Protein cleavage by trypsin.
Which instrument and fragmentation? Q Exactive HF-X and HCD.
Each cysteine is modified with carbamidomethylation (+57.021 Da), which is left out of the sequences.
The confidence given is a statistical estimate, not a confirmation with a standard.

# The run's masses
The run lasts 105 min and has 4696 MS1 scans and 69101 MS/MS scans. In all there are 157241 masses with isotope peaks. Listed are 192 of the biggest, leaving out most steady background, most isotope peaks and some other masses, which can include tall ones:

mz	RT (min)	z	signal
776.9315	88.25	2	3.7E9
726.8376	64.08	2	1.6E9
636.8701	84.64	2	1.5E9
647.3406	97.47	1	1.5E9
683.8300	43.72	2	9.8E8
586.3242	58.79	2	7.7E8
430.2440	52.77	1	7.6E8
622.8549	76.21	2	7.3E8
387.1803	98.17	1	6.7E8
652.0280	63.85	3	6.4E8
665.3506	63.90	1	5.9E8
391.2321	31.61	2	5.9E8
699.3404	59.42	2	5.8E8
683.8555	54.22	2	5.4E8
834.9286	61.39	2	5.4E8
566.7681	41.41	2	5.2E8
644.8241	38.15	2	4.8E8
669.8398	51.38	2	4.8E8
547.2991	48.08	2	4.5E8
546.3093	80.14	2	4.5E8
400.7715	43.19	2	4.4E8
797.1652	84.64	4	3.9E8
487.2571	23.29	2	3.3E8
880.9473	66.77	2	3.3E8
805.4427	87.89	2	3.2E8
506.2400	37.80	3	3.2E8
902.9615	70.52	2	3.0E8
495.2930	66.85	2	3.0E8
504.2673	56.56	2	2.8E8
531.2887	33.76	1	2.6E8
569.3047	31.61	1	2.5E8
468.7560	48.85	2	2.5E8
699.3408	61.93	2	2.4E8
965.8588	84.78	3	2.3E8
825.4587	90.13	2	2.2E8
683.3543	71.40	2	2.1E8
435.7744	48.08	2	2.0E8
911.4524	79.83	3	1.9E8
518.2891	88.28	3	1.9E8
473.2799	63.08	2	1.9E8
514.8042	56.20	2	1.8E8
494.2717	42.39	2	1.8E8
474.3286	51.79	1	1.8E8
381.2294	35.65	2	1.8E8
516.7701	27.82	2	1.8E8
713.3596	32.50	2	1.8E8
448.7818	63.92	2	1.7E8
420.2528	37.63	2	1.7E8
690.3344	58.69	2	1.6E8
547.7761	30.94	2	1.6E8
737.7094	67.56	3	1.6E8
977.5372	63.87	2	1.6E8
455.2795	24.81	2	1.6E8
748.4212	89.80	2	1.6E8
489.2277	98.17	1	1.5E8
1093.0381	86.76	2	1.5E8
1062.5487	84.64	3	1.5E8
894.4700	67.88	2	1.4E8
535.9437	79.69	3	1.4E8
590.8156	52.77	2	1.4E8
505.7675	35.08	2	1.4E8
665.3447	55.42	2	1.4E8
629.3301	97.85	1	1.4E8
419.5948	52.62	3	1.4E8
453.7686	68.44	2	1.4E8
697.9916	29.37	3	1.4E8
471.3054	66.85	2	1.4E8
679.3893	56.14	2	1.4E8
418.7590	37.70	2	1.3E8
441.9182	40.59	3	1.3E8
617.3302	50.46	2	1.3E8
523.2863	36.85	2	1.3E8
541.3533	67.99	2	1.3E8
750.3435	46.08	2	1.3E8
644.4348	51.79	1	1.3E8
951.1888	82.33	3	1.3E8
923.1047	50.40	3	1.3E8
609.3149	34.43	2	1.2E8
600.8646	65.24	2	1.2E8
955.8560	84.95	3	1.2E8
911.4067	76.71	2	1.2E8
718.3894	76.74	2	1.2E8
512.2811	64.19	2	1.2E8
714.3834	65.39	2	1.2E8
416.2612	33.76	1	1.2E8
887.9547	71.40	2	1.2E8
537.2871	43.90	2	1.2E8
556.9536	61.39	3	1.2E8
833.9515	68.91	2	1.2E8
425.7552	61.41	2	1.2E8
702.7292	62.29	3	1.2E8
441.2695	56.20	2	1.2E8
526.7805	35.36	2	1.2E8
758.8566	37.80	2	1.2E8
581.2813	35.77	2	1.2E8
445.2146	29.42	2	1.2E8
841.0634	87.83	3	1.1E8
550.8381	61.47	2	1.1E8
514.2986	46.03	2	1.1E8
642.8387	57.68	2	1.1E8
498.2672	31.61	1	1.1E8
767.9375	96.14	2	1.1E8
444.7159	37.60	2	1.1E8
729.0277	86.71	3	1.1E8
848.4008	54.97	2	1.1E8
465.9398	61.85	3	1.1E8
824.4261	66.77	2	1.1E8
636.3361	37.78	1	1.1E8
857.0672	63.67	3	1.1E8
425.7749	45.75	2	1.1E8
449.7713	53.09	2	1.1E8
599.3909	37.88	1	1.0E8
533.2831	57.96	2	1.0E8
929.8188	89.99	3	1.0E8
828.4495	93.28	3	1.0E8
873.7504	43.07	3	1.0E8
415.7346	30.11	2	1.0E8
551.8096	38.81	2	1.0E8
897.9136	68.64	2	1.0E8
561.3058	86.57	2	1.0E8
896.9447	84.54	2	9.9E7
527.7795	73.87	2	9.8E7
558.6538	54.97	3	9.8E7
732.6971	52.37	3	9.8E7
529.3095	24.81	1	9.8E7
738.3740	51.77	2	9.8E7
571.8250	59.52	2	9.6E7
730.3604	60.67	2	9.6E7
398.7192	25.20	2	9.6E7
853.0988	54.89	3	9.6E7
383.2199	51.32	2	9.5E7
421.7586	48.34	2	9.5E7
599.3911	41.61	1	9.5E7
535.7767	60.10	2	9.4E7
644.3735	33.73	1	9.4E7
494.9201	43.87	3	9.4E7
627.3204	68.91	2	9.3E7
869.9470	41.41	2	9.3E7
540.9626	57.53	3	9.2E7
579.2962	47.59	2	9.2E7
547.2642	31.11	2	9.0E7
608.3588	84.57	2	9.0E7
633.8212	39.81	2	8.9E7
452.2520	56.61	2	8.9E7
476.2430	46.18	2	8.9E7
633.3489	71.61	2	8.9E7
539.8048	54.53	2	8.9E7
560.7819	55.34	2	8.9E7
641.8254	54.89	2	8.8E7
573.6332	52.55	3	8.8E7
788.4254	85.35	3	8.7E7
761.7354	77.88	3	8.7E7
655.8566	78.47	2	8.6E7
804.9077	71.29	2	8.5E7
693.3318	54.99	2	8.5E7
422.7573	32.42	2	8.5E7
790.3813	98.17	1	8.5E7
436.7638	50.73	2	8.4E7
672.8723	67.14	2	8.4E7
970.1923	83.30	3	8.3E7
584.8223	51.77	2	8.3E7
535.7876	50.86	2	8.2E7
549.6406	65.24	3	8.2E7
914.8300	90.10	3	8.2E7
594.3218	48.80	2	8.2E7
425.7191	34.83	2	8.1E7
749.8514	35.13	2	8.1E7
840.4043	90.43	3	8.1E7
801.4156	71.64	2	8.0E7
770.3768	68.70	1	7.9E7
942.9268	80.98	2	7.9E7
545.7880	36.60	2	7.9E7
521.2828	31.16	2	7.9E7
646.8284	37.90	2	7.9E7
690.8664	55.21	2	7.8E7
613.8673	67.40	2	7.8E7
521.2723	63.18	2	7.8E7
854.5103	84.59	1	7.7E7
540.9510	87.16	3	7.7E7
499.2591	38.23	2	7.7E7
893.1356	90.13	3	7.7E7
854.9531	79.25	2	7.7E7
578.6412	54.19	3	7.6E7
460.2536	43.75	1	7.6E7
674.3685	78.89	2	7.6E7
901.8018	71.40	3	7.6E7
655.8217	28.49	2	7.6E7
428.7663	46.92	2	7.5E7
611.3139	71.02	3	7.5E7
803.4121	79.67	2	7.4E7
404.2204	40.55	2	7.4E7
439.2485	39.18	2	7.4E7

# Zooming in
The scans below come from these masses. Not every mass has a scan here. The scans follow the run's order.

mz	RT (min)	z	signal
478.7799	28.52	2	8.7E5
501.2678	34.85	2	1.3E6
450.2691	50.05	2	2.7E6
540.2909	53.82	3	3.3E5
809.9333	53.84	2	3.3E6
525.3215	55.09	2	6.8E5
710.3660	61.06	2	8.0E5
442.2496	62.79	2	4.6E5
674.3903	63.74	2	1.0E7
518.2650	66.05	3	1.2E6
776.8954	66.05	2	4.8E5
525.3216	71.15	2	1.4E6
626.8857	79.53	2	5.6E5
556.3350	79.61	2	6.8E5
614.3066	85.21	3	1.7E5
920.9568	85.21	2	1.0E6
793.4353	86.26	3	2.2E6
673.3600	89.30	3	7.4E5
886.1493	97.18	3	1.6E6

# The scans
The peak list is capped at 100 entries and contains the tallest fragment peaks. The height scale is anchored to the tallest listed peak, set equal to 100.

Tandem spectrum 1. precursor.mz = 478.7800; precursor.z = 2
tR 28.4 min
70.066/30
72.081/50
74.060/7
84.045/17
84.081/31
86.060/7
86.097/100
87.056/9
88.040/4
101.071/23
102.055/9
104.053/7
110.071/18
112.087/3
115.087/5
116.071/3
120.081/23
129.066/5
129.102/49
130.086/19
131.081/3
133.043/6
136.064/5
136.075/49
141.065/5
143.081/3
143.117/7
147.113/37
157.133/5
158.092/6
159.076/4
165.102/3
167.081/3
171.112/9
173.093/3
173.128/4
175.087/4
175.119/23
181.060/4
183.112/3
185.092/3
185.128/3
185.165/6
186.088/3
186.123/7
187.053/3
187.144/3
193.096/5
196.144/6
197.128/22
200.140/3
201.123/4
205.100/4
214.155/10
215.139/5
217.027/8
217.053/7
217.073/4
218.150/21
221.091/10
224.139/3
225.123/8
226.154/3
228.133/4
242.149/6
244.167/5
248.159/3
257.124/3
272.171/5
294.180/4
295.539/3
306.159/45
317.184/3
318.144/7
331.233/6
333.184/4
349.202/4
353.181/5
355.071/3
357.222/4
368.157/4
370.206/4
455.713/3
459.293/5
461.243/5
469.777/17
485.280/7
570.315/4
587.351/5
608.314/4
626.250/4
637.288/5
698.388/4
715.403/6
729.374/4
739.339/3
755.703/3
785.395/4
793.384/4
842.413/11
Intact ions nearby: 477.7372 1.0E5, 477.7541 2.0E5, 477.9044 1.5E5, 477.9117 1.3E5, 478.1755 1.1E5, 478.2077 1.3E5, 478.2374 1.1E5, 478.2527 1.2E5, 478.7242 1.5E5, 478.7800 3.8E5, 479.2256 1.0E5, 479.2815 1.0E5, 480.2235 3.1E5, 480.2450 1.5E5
Suggested sequence: QLQQQLAK [99%]
Ions assigned: 84.045 is imm(Q-NH3), 84.081 is imm(K-NH3), 86.097 is imm(L/I), 101.071 is a1+, 129.102 is y1-H2O+, 130.086 is y1-NH3+, 147.113 is y1+, 200.140 is y2-H2O+, 201.123 is y2-NH3+, 214.155 is a2+, 218.150 is y2+, 224.139 is b2-H2O+, 225.123 is b2-NH3+, 242.149 is b2+, 294.180 is y5++, 331.233 is y3+, 353.181 is b3-NH3+, 370.206 is b3+, 459.293 is y4+, 469.777 is p-H2O++, 587.351 is y5+, 608.314 is b5-H2O+, 698.388 is y6-NH3+, 715.403 is y6+

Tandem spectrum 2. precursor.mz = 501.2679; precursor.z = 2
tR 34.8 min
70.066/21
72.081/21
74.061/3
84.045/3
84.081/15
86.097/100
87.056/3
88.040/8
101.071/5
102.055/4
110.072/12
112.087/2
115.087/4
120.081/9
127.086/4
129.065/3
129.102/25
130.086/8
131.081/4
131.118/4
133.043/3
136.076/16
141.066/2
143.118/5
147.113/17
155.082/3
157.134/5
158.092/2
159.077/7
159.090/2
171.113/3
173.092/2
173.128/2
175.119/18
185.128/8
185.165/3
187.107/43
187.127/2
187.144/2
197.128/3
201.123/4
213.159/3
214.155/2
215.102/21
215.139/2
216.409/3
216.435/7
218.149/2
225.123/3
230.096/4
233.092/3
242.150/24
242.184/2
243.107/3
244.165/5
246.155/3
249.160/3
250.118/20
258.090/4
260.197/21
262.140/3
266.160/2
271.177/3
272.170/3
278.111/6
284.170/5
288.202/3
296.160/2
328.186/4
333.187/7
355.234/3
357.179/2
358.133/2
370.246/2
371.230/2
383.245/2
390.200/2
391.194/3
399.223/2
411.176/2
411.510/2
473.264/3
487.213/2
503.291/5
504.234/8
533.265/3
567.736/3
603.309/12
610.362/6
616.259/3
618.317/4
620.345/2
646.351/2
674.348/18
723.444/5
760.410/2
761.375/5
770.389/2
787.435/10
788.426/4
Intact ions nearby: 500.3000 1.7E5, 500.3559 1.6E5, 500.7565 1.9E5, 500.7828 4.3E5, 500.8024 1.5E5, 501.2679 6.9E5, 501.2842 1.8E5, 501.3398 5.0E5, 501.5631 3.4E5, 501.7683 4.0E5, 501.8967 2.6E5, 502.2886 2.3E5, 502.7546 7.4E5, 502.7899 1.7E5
Suggested sequence: DVIAVNQDK [99%]
Ions assigned: 72.081 is imm(V), 84.045 is imm(Q-NH3), 84.081 is imm(K-NH3), 86.097 is imm(L/I), 87.056 is imm(N), 88.040 is a1+, 101.071 is imm(Q), 129.102 is y1-H2O+, 130.086 is y1-NH3+, 147.113 is y1+, 187.107 is a2+, 215.102 is b2+, 262.140 is y2+, 328.186 is b3+, 358.133 is int NQD, 371.230 is a4+, 390.200 is y3+, 399.223 is b4+, 487.213 is y4-NH3+, 504.234 is y4+, 603.309 is y5+, 674.348 is y6+, 787.435 is y7+

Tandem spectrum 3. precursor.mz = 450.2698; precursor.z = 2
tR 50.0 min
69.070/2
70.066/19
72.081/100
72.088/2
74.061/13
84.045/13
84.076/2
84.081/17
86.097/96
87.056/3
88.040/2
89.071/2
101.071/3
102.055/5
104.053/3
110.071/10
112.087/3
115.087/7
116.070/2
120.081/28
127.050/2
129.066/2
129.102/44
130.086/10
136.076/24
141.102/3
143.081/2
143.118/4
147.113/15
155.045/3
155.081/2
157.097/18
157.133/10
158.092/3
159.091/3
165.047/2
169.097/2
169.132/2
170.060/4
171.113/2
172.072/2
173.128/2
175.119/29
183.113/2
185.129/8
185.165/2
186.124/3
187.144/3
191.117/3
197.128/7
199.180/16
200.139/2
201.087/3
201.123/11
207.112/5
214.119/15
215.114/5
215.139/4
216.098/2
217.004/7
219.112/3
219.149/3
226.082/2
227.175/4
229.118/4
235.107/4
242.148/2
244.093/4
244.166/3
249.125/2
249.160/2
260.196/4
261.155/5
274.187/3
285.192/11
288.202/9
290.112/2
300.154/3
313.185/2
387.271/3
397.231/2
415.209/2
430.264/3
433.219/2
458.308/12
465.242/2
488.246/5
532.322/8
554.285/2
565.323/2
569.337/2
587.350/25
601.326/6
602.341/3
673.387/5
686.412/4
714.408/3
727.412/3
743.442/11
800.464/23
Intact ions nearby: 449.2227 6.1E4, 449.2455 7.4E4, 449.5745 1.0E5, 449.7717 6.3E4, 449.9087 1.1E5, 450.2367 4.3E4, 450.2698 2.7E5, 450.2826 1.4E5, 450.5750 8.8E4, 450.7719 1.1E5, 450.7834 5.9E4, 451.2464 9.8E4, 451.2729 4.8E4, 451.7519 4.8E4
Suggested sequence: VGGVEALVR [99%]
Ions assigned: 72.081 is imm(V), 84.045 is imm(E-H2O), 86.097 is imm(L/I), 102.055 is imm(E), 112.087 is imm(R-NH3), 129.102 is a2+, 157.097 is b2+, 157.133 is int AL-CO, 158.092 is y1-NH3+, 175.119 is y1+, 185.129 is int AL, 186.124 is a3+, 201.087 is int EA, 201.123 is int VE-CO, 214.119 is b3+, 229.118 is int VE, 274.187 is y2+, 285.192 is a4+, 300.154 is int VEA, 313.185 is b4+, 387.271 is y3+, 458.308 is y4+, 569.337 is y5-H2O+, 587.350 is y5+, 686.412 is y6+, 743.442 is y7+, 800.464 is y8+

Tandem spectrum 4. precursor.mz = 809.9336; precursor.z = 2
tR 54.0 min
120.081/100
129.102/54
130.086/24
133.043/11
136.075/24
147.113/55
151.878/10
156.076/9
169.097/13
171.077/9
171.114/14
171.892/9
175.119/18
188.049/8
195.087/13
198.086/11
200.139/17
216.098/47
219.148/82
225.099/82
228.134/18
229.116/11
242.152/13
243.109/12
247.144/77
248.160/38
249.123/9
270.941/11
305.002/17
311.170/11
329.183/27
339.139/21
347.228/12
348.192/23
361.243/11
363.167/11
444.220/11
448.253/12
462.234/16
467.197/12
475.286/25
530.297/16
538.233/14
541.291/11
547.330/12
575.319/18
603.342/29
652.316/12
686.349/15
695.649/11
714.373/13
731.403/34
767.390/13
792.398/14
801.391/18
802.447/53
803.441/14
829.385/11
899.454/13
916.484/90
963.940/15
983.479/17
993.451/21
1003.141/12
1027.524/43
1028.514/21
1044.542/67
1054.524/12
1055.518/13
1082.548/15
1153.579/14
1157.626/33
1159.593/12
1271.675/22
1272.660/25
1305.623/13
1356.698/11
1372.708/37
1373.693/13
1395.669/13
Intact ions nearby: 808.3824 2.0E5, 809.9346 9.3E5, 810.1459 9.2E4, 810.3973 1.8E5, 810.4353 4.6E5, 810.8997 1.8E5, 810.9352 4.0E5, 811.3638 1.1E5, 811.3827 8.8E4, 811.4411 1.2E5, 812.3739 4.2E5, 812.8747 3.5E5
Suggested sequence: VFTNLQNAQQNLTK [99%]
Ions assigned: 120.081 is imm(F), 129.102 is y1-H2O+, 130.086 is y1-NH3+, 147.113 is y1+, 198.086 is int TN-H2O, 200.139 is int NL-CO, 216.098 is int TN, 219.148 is a2+, 228.134 is int NL, 242.152 is int LQ, 243.109 is int QN, 247.144 is b2+, 248.160 is y2+, 249.123 is int FT, 311.170 is int TNL-H2O, 329.183 is int TNL, 348.192 is b3+, 361.243 is y3+, 363.167 is int FTN, 444.220 is b4-H2O+, 462.234 is b4+, 475.286 is y4+, 575.319 is b5+, 603.342 is y5+, 686.349 is b6-NH3+, 714.373 is y6-NH3+, 731.403 is y6+, 802.447 is y7+, 899.454 is y8-NH3+, 916.484 is y8+, 1027.524 is y9-NH3+, 1044.542 is y9+, 1157.626 is y10+, 1271.675 is y11+, 1372.708 is y12+

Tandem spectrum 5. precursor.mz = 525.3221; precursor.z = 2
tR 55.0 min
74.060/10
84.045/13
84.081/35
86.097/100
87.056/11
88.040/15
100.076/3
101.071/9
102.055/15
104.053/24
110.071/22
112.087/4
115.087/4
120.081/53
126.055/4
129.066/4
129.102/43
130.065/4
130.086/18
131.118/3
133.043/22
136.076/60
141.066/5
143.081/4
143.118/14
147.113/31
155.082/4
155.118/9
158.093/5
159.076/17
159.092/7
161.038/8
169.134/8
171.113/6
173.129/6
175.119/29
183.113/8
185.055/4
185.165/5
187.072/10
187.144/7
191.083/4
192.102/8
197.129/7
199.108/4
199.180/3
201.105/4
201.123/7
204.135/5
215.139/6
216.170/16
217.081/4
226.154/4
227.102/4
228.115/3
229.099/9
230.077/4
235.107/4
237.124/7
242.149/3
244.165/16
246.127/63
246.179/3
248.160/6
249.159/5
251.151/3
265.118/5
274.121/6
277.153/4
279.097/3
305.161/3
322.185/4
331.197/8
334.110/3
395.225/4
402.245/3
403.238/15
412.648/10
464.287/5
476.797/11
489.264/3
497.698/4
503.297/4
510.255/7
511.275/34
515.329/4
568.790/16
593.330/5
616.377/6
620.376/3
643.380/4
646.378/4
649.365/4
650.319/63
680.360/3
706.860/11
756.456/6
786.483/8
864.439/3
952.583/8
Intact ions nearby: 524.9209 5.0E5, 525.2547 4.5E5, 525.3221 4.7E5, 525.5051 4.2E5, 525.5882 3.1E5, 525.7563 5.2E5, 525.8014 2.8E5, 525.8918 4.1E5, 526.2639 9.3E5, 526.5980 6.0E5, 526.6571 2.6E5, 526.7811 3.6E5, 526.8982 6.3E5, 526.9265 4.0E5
Suggested sequence: PPVLNVVSPK [85%]
Ions assigned: 84.081 is imm(K-NH3), 86.097 is imm(L/I), 87.056 is imm(N), 129.102 is y1-H2O+, 130.086 is y1-NH3+, 147.113 is y1+, 226.154 is y2-H2O+, 244.165 is y2+, 331.197 is y3+, 476.797 is y9++, 503.297 is b5-H2O+, 620.376 is b6+, 643.380 is y6+, 756.456 is y7+, 952.583 is y9+

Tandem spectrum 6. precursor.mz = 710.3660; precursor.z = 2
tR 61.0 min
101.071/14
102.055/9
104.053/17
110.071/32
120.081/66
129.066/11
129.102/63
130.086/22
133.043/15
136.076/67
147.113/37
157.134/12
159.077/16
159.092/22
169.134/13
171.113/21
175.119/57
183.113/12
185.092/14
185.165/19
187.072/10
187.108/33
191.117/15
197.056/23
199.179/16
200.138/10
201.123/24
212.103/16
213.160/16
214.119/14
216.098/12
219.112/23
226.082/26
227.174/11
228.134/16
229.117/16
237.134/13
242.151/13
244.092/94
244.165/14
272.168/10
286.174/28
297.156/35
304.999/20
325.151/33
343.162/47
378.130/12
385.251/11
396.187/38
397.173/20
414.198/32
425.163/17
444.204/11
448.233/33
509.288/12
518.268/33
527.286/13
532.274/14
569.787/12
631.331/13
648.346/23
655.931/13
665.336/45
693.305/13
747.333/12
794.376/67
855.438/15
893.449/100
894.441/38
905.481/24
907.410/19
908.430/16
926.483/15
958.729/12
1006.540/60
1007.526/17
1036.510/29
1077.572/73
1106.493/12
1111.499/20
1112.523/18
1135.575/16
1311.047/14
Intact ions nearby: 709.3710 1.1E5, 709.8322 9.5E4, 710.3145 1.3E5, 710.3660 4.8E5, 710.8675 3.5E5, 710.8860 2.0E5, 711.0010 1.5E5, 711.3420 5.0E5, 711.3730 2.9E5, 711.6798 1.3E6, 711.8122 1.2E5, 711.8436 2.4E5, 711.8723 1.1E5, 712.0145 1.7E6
Suggested sequence: ENVAIVEFGANTR [99%]
Ions assigned: 102.055 is a1+, 120.081 is imm(F), 175.119 is y1+, 216.098 is a2+, 226.082 is b2-H2O+, 244.092 is b2+, 325.151 is b3-H2O+, 343.162 is b3+, 396.187 is b4-H2O+, 397.173 is b4-NH3+, 414.198 is b4+, 518.268 is y5+, 527.286 is b5+, 665.336 is y6+, 794.376 is y7+, 893.449 is y8+, 1006.540 is y9+, 1077.572 is y10+

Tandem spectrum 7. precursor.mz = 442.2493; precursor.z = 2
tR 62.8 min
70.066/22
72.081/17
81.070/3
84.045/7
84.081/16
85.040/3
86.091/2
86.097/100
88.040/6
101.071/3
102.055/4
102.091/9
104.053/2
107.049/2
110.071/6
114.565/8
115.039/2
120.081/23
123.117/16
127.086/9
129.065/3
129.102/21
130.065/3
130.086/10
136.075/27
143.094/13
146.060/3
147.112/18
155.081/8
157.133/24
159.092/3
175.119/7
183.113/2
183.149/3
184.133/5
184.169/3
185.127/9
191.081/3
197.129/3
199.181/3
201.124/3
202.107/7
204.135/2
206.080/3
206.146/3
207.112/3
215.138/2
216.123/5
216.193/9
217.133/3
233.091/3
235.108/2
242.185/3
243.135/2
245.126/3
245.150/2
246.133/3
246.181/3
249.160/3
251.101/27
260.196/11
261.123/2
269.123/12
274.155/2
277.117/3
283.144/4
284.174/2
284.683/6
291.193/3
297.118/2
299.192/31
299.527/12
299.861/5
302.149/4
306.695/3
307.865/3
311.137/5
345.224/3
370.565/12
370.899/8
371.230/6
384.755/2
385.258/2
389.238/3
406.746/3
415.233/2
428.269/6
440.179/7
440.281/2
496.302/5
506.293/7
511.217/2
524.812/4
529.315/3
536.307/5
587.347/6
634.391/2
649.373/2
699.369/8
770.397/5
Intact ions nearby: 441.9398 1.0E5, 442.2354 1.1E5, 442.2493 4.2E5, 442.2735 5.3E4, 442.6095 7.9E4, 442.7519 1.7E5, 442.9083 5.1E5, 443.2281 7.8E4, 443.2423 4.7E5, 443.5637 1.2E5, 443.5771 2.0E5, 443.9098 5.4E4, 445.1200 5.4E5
Suggested sequence: LAYFELK [95%]
Ions assigned: 84.045 is imm(E-H2O), 84.081 is imm(K-NH3), 86.097 is imm(L/I), 102.055 is imm(E), 120.081 is imm(F), 129.102 is y1-H2O+, 130.086 is y1-NH3+, 136.075 is imm(Y), 147.112 is y1+, 157.133 is a2+, 185.127 is b2+, 242.185 is y2-H2O+, 260.196 is y2+, 371.230 is y3-H2O+, 389.238 is y3+, 440.179 is int YFE, 511.217 is int AYFE, 536.307 is y4+, 699.369 is y5+

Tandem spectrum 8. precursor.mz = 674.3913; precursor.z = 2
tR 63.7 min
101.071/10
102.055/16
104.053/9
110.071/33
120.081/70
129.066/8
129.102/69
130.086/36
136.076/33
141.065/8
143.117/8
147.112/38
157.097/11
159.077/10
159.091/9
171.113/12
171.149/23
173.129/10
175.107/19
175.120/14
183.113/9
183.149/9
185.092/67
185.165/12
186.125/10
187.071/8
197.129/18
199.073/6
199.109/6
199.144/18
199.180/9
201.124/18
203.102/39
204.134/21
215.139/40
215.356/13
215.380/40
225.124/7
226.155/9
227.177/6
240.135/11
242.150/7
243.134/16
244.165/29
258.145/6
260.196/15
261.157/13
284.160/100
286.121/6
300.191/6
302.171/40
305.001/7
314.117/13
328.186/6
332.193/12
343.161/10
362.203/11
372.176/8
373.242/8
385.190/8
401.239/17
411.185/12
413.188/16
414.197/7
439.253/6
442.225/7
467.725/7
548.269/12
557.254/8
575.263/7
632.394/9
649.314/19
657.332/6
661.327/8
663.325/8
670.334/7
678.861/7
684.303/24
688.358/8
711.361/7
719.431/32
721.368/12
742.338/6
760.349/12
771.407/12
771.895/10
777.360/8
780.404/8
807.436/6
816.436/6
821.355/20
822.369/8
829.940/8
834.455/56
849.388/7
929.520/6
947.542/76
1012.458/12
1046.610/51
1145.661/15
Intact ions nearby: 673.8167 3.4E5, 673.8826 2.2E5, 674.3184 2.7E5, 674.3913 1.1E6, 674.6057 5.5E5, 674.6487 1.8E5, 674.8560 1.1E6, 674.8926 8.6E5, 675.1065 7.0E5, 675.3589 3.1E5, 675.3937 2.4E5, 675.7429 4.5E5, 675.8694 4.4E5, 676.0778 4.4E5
Suggested sequence: TTVVLN(deam)SGTTILK [99%]
Ions assigned: 129.102 is y1-H2O+, 130.086 is y1-NH3+, 147.112 is y1+, 175.107 is a2+, 185.092 is b2-H2O+, 203.102 is b2+, 260.196 is y2+, 284.160 is b3-H2O+, 300.191 is int TVV, 302.171 is b3+, 328.186 is int VLN(deam), 373.242 is a4+, 401.239 is b4+, 632.394 is y6+, 719.431 is y7+, 834.455 is y8+, 929.520 is y9-H2O+, 947.542 is y9+, 1046.610 is y10+

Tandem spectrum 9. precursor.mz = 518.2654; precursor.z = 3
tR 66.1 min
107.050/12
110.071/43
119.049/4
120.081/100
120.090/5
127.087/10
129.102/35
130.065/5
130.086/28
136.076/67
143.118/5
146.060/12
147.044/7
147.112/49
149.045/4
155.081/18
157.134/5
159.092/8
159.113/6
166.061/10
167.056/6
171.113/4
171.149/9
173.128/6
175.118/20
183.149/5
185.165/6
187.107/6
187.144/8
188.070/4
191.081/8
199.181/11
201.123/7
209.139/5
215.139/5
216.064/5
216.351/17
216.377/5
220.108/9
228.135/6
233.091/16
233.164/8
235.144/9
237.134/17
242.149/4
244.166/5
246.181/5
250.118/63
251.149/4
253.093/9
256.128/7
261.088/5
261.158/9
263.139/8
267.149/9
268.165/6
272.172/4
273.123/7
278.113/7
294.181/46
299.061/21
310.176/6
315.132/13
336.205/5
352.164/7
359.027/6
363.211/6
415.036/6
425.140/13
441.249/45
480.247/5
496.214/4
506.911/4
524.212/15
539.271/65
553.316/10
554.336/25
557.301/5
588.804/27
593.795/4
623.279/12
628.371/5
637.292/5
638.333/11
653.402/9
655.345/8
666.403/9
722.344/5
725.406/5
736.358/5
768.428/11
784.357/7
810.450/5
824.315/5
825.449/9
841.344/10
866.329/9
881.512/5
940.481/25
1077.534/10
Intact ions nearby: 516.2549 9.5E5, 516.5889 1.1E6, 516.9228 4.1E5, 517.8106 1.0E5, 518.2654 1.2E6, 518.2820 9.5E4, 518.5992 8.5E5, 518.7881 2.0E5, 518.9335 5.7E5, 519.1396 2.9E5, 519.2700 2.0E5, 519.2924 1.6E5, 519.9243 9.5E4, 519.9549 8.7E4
Suggested sequence: NYVVHDGDVIFFK [99%]
Ions assigned: 110.071 is imm(H), 120.081 is imm(F), 129.102 is y1-H2O+, 130.086 is y1-NH3+, 136.076 is imm(Y), 147.112 is y1+, 209.139 is int VH-CO, 233.164 is int IF-CO, 235.144 is int YV-CO, 237.134 is int VH, 250.118 is a2+, 253.093 is int HD, 261.088 is b2-NH3+, 261.158 is int IF, 263.139 is int YV, 278.113 is b2+, 294.181 is y2+, 336.205 is int VVH, 352.164 is int VHD, 425.140 is int HDGD, 441.249 is y3+, 480.247 is y12+++, 539.271 is y9++, 554.336 is y4+, 588.804 is y10++, 638.333 is y11++, 653.402 is y5+, 768.428 is y6+, 825.449 is y7+, 940.481 is y8+, 1077.534 is y9+

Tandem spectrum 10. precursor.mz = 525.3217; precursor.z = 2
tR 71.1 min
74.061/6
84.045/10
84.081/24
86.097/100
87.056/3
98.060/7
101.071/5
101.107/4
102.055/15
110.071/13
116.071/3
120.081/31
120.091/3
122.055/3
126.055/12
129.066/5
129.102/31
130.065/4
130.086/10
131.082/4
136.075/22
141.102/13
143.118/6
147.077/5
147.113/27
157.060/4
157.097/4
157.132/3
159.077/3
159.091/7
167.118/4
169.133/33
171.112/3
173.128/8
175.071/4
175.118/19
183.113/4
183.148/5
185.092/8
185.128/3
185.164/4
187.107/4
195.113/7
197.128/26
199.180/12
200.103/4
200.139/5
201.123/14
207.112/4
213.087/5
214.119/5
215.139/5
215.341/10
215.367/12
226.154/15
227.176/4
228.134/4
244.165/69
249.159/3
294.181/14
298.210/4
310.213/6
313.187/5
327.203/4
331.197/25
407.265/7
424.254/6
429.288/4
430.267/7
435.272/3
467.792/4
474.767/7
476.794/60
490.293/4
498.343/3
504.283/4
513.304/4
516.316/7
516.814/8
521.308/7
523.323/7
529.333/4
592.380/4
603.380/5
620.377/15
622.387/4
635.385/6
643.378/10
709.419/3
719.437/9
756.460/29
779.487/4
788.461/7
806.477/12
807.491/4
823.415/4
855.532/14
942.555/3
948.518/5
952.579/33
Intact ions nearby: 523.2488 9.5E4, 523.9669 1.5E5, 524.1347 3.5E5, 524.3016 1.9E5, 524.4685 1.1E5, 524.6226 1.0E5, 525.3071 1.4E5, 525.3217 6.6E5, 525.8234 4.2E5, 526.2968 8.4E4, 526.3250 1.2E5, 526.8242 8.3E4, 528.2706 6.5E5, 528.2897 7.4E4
The same precursor as scan 5, but 16 min later. Recurring here: that scan's b6+, y1+, y2+, y3+, y6+, y7+, y9+ and y9++.
Suggested sequence: PPVLNVVSPK [99%]
Ions assigned: 84.081 is imm(K-NH3), 86.097 is imm(L/I), 87.056 is imm(N), 101.107 is imm(K), 129.102 is y1-H2O+, 130.086 is y1-NH3+, 147.113 is y1+, 157.097 is int SP-CO, 167.118 is a2+, 169.133 is int PV-CO, 185.092 is int SP, 187.107 is int VS, 195.113 is b2+, 197.128 is int PV, 200.139 is int LN-CO, 214.119 is int NV, 226.154 is y2-H2O+, 228.134 is int LN, 244.165 is y2+, 294.181 is b3+, 310.213 is int PVL, 313.187 is y3-H2O+, 327.203 is int VLN, 331.197 is y3+, 407.265 is b4+, 424.254 is int PVLN, 430.267 is y4+, 467.792 is y9-H2O++, 476.794 is y9++, 504.283 is b5-NH3+, 516.316 is p-H2O++, 516.814 is p-NH3++, 521.308 is b5+, 523.323 is int PVLNV, 529.333 is y5+, 592.380 is a6+, 620.377 is b6+, 622.387 is int PVLNVV, 643.378 is y6+, 719.437 is b7+, 756.460 is y7+, 788.461 is b8-H2O+, 806.477 is b8+, 855.532 is y8+, 952.579 is y9+

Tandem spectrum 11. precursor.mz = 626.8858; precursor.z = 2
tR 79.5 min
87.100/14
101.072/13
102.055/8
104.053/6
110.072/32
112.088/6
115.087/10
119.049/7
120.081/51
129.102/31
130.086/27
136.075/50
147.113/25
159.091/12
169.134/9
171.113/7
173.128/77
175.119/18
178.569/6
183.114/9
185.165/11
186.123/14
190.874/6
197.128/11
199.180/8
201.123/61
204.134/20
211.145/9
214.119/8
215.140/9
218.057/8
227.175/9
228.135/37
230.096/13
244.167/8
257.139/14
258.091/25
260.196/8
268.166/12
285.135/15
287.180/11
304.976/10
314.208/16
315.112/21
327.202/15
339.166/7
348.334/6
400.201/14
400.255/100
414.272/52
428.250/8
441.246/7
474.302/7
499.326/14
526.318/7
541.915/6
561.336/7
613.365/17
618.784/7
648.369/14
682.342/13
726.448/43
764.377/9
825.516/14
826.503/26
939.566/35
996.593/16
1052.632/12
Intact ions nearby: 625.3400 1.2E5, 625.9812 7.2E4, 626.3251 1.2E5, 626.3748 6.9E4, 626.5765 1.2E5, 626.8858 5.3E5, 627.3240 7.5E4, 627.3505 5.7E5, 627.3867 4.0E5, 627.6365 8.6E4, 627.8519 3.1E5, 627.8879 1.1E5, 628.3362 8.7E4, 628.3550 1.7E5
Suggested sequence: SLINVLNVPVGK [99%]
Ions assigned: 129.102 is y1-H2O+, 130.086 is y1-NH3+, 147.113 is y1+, 173.128 is a2+, 183.114 is b2-H2O+, 186.123 is y2-H2O+, 201.123 is b2+, 204.134 is y2+, 314.208 is b3+, 327.202 is int INV, 400.255 is y4+, 428.250 is b4+, 441.246 is int NVLN, 499.326 is y5+, 613.365 is y6+, 726.448 is y7+, 825.516 is y8+, 939.566 is y9+, 1052.632 is y10+

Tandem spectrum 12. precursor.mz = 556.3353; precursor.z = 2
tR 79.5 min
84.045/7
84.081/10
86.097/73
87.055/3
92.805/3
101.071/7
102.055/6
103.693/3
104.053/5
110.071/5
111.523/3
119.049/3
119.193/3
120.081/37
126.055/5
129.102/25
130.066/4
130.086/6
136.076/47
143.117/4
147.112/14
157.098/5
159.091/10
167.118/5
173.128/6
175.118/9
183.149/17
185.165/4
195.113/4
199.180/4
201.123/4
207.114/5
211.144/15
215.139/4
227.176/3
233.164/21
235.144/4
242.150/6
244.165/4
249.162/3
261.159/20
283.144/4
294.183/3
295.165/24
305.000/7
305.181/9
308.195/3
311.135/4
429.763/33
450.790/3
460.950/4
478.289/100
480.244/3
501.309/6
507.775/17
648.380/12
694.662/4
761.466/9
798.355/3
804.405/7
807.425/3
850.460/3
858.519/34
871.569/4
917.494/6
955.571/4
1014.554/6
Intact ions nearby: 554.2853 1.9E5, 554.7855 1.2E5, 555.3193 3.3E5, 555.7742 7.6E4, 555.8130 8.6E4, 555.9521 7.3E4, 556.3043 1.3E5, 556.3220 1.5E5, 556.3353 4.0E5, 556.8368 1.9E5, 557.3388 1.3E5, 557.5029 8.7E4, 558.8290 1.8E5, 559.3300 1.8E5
Suggested sequence: GVPPLFVNLR [90%]
Ions assigned: 86.097 is imm(L/I), 87.055 is imm(N), 120.081 is imm(F), 129.102 is a2+, 157.098 is b2+, 167.118 is int PP-CO, 175.118 is y1+, 183.149 is int PL-CO, 195.113 is int PP, 211.144 is int PL, 233.164 is int LF-CO, 261.159 is int LF, 294.183 is int VPP, 308.195 is int PPL, 429.763 is y7++, 478.289 is y8++, 501.309 is y4+, 648.380 is y5+, 761.466 is y6+, 858.519 is y7+, 955.571 is y8+

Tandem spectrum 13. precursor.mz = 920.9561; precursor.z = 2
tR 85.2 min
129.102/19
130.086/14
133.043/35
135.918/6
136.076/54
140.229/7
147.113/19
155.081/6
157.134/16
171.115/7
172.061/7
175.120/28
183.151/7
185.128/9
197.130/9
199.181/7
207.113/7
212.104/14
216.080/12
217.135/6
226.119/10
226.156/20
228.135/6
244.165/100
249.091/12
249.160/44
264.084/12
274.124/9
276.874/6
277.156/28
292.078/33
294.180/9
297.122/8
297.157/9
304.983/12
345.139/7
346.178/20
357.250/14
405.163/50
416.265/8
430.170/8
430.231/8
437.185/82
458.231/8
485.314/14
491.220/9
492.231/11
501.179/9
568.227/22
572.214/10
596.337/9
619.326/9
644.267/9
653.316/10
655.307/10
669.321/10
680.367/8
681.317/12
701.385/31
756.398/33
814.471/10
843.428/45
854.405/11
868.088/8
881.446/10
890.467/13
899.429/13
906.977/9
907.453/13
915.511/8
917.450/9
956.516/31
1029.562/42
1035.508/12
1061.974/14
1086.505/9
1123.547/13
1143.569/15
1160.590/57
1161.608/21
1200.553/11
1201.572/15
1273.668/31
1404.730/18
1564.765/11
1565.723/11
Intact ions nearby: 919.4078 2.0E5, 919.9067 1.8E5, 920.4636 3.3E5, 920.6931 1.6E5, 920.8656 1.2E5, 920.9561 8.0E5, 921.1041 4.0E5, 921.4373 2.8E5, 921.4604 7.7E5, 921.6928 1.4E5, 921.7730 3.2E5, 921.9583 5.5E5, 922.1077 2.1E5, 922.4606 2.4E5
Suggested sequence: YLCMLMNTISEGAIPK [99%]
Ions assigned: 129.102 is y1-H2O+, 130.086 is y1-NH3+, 133.043 is imm(C(cam)), 136.076 is imm(Y), 147.113 is y1+, 157.134 is int AI-CO, 185.128 is int AI, 226.156 is y2-H2O+, 244.165 is y2+, 249.160 is a2+, 264.084 is int CM-CO, 274.124 is int LC, 277.156 is b2+, 292.078 is int CM, 345.139 is int SEGA, 357.250 is y3+, 405.163 is int LCM, 437.185 is b3+, 485.314 is y5+, 568.227 is b4+, 596.337 is y6-H2O+, 653.316 is a5+, 681.317 is b5+, 701.385 is y7+, 814.471 is y8+, 915.511 is y9+, 1029.562 is y10+, 1143.569 is y11-NH3+, 1160.590 is y11+, 1273.668 is y12+, 1404.730 is y13+, 1564.765 is y14+

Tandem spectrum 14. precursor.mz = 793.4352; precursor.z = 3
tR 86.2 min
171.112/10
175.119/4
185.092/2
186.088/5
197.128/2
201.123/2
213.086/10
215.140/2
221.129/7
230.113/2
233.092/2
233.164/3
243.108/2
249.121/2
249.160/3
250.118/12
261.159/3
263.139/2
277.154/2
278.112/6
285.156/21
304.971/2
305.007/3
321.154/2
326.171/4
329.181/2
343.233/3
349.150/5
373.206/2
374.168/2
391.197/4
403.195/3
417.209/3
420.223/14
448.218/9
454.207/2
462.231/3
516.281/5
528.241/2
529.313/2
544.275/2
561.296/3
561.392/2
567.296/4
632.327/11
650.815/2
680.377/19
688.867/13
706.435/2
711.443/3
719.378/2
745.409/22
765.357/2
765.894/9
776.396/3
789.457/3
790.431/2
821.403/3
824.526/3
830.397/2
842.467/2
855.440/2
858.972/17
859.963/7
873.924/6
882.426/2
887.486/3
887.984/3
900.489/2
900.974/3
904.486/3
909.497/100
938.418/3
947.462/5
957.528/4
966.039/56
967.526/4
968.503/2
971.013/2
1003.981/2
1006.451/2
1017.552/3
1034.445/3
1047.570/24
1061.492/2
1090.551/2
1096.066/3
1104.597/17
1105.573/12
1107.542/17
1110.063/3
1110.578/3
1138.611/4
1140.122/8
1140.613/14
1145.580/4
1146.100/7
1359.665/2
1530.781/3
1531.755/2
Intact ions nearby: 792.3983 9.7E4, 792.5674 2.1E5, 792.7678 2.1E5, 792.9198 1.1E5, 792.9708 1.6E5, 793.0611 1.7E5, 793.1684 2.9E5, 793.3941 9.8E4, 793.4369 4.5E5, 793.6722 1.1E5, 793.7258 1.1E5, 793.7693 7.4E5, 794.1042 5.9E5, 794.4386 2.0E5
Suggested sequence: VANYITQVLLRPGASDLTGSFR [99%]
Ions assigned: 171.112 is b2+, 175.119 is y1+, 186.088 is int AN, 197.128 is int IT-H2O, 215.140 is int IT, 230.113 is int TQ, 249.160 is int YI-CO, 250.118 is int NY-CO, 277.154 is int YI, 278.112 is int NY, 285.156 is b3+, 329.181 is int TQV, 349.150 is int ANY, 391.197 is int NYI, 420.223 is a4+, 448.218 is b4+, 544.275 is b5-NH3+, 561.296 is b5+, 632.327 is y12++, 680.377 is y6+, 688.867 is y13++, 745.409 is y14++, 858.972 is y16++, 882.426 is y8+, 900.489 is y17-H2O++, 900.974 is y17-NH3++, 909.497 is y17++, 957.528 is y18-NH3++, 966.039 is y18++, 1047.570 is y19++, 1096.066 is y20-NH3++, 1104.597 is y20++, 1107.542 is y11+, 1140.122 is y21++, 1140.613 is y21++ isotope

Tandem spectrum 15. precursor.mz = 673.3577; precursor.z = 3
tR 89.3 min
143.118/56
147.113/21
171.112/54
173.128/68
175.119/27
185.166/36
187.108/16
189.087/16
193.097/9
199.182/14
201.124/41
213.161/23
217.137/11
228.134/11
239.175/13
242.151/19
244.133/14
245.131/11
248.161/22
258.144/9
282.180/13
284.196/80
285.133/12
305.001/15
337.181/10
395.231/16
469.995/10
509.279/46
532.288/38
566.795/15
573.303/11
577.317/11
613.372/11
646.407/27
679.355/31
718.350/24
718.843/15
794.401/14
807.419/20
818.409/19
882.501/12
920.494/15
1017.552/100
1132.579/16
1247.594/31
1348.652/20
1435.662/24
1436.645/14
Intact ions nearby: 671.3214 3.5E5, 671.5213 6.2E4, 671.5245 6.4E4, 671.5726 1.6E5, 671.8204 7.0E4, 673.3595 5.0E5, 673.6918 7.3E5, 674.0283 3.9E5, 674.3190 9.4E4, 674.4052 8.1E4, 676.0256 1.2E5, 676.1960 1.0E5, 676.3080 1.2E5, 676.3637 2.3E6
Suggested sequence: GLLVSLSTDDPLQFHFTK [99%]
Ions assigned: 143.118 is a2+, 147.113 is y1+, 171.112 is b2+, 173.128 is int SL-CO, 185.166 is int LV-CO, 187.108 is int VS, 189.087 is int ST, 201.124 is int SL, 213.161 is int LV, 242.151 is int LQ, 248.161 is y2+, 284.196 is b3+, 285.133 is int FH, 395.231 is y3+, 509.279 is y8++, 532.288 is y4+, 566.795 is y9++, 679.355 is y5+, 718.350 is y12++, 807.419 is y6+, 818.409 is y14++, 920.494 is y7+, 1017.552 is y8+, 1132.579 is y9+, 1247.594 is y10+, 1348.652 is y11+, 1435.662 is y12+

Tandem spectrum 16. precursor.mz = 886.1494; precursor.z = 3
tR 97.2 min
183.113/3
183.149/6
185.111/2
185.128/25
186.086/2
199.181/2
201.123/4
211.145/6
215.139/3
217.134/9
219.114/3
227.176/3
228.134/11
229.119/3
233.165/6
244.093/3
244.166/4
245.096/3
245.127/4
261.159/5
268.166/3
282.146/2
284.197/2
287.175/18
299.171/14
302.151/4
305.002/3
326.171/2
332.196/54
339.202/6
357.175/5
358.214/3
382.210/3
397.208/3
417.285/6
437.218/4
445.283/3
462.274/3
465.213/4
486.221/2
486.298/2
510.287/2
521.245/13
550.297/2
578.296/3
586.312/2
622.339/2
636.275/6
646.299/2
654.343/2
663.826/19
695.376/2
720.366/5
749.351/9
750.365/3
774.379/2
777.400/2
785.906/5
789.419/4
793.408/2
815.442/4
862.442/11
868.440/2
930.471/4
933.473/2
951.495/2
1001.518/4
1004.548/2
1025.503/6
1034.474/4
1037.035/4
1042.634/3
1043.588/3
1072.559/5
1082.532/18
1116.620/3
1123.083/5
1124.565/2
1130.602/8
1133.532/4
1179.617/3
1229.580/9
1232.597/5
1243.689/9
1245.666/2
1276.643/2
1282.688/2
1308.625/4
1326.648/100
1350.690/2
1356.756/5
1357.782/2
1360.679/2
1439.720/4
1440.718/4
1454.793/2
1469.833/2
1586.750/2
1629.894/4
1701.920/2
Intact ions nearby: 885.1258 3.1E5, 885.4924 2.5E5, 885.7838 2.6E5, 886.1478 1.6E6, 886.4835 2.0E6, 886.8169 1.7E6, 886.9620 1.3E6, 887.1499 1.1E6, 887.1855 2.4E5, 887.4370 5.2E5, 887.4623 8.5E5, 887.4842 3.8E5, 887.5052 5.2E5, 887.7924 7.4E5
Suggested sequence: INALTAATEAACLILSIDETVKNPK [99%]
Ions assigned: 228.134 is b2+, 244.166 is y2+, 282.146 is b3-NH3+, 299.171 is b3+, 358.214 is y3+, 486.298 is y4+, 622.339 is y11++, 815.442 is y14++, 868.440 is b9-NH3+, 930.471 is y8+, 1001.518 is y18++, 1037.035 is y19++, 1043.588 is y9+, 1072.559 is y20++, 1123.083 is y21++, 1130.602 is y10+, 1179.617 is y22++, 1243.689 is y11+, 1356.756 is y12+, 1469.833 is y13+, 1629.894 is y14+

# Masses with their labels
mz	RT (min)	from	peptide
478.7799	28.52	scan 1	QLQQQLAK
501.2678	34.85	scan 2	DVIAVNQDK
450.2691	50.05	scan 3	VGGVEALVR
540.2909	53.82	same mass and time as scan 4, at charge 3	VFTNLQNAQQNLTK
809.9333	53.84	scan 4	VFTNLQNAQQNLTK
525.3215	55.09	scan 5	PPVLNVVSPK
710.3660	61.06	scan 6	ENVAIVEFGANTR
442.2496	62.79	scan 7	LAYFELK
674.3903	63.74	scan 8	TTVVLN(deam)SGTTILK
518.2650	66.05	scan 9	NYVVHDGDVIFFK
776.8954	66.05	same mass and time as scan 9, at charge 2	NYVVHDGDVIFFK
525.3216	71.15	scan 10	PPVLNVVSPK
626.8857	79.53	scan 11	SLINVLNVPVGK
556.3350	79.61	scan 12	GVPPLFVNLR
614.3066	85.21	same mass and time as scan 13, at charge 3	YLCMLMNTISEGAIPK
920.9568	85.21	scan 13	YLCMLMNTISEGAIPK
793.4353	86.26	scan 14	VANYITQVLLRPGASDLTGSFR
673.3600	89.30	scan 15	GLLVSLSTDDPLQFHFTK
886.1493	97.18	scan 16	INALTAATEAACLILSIDETVKNPK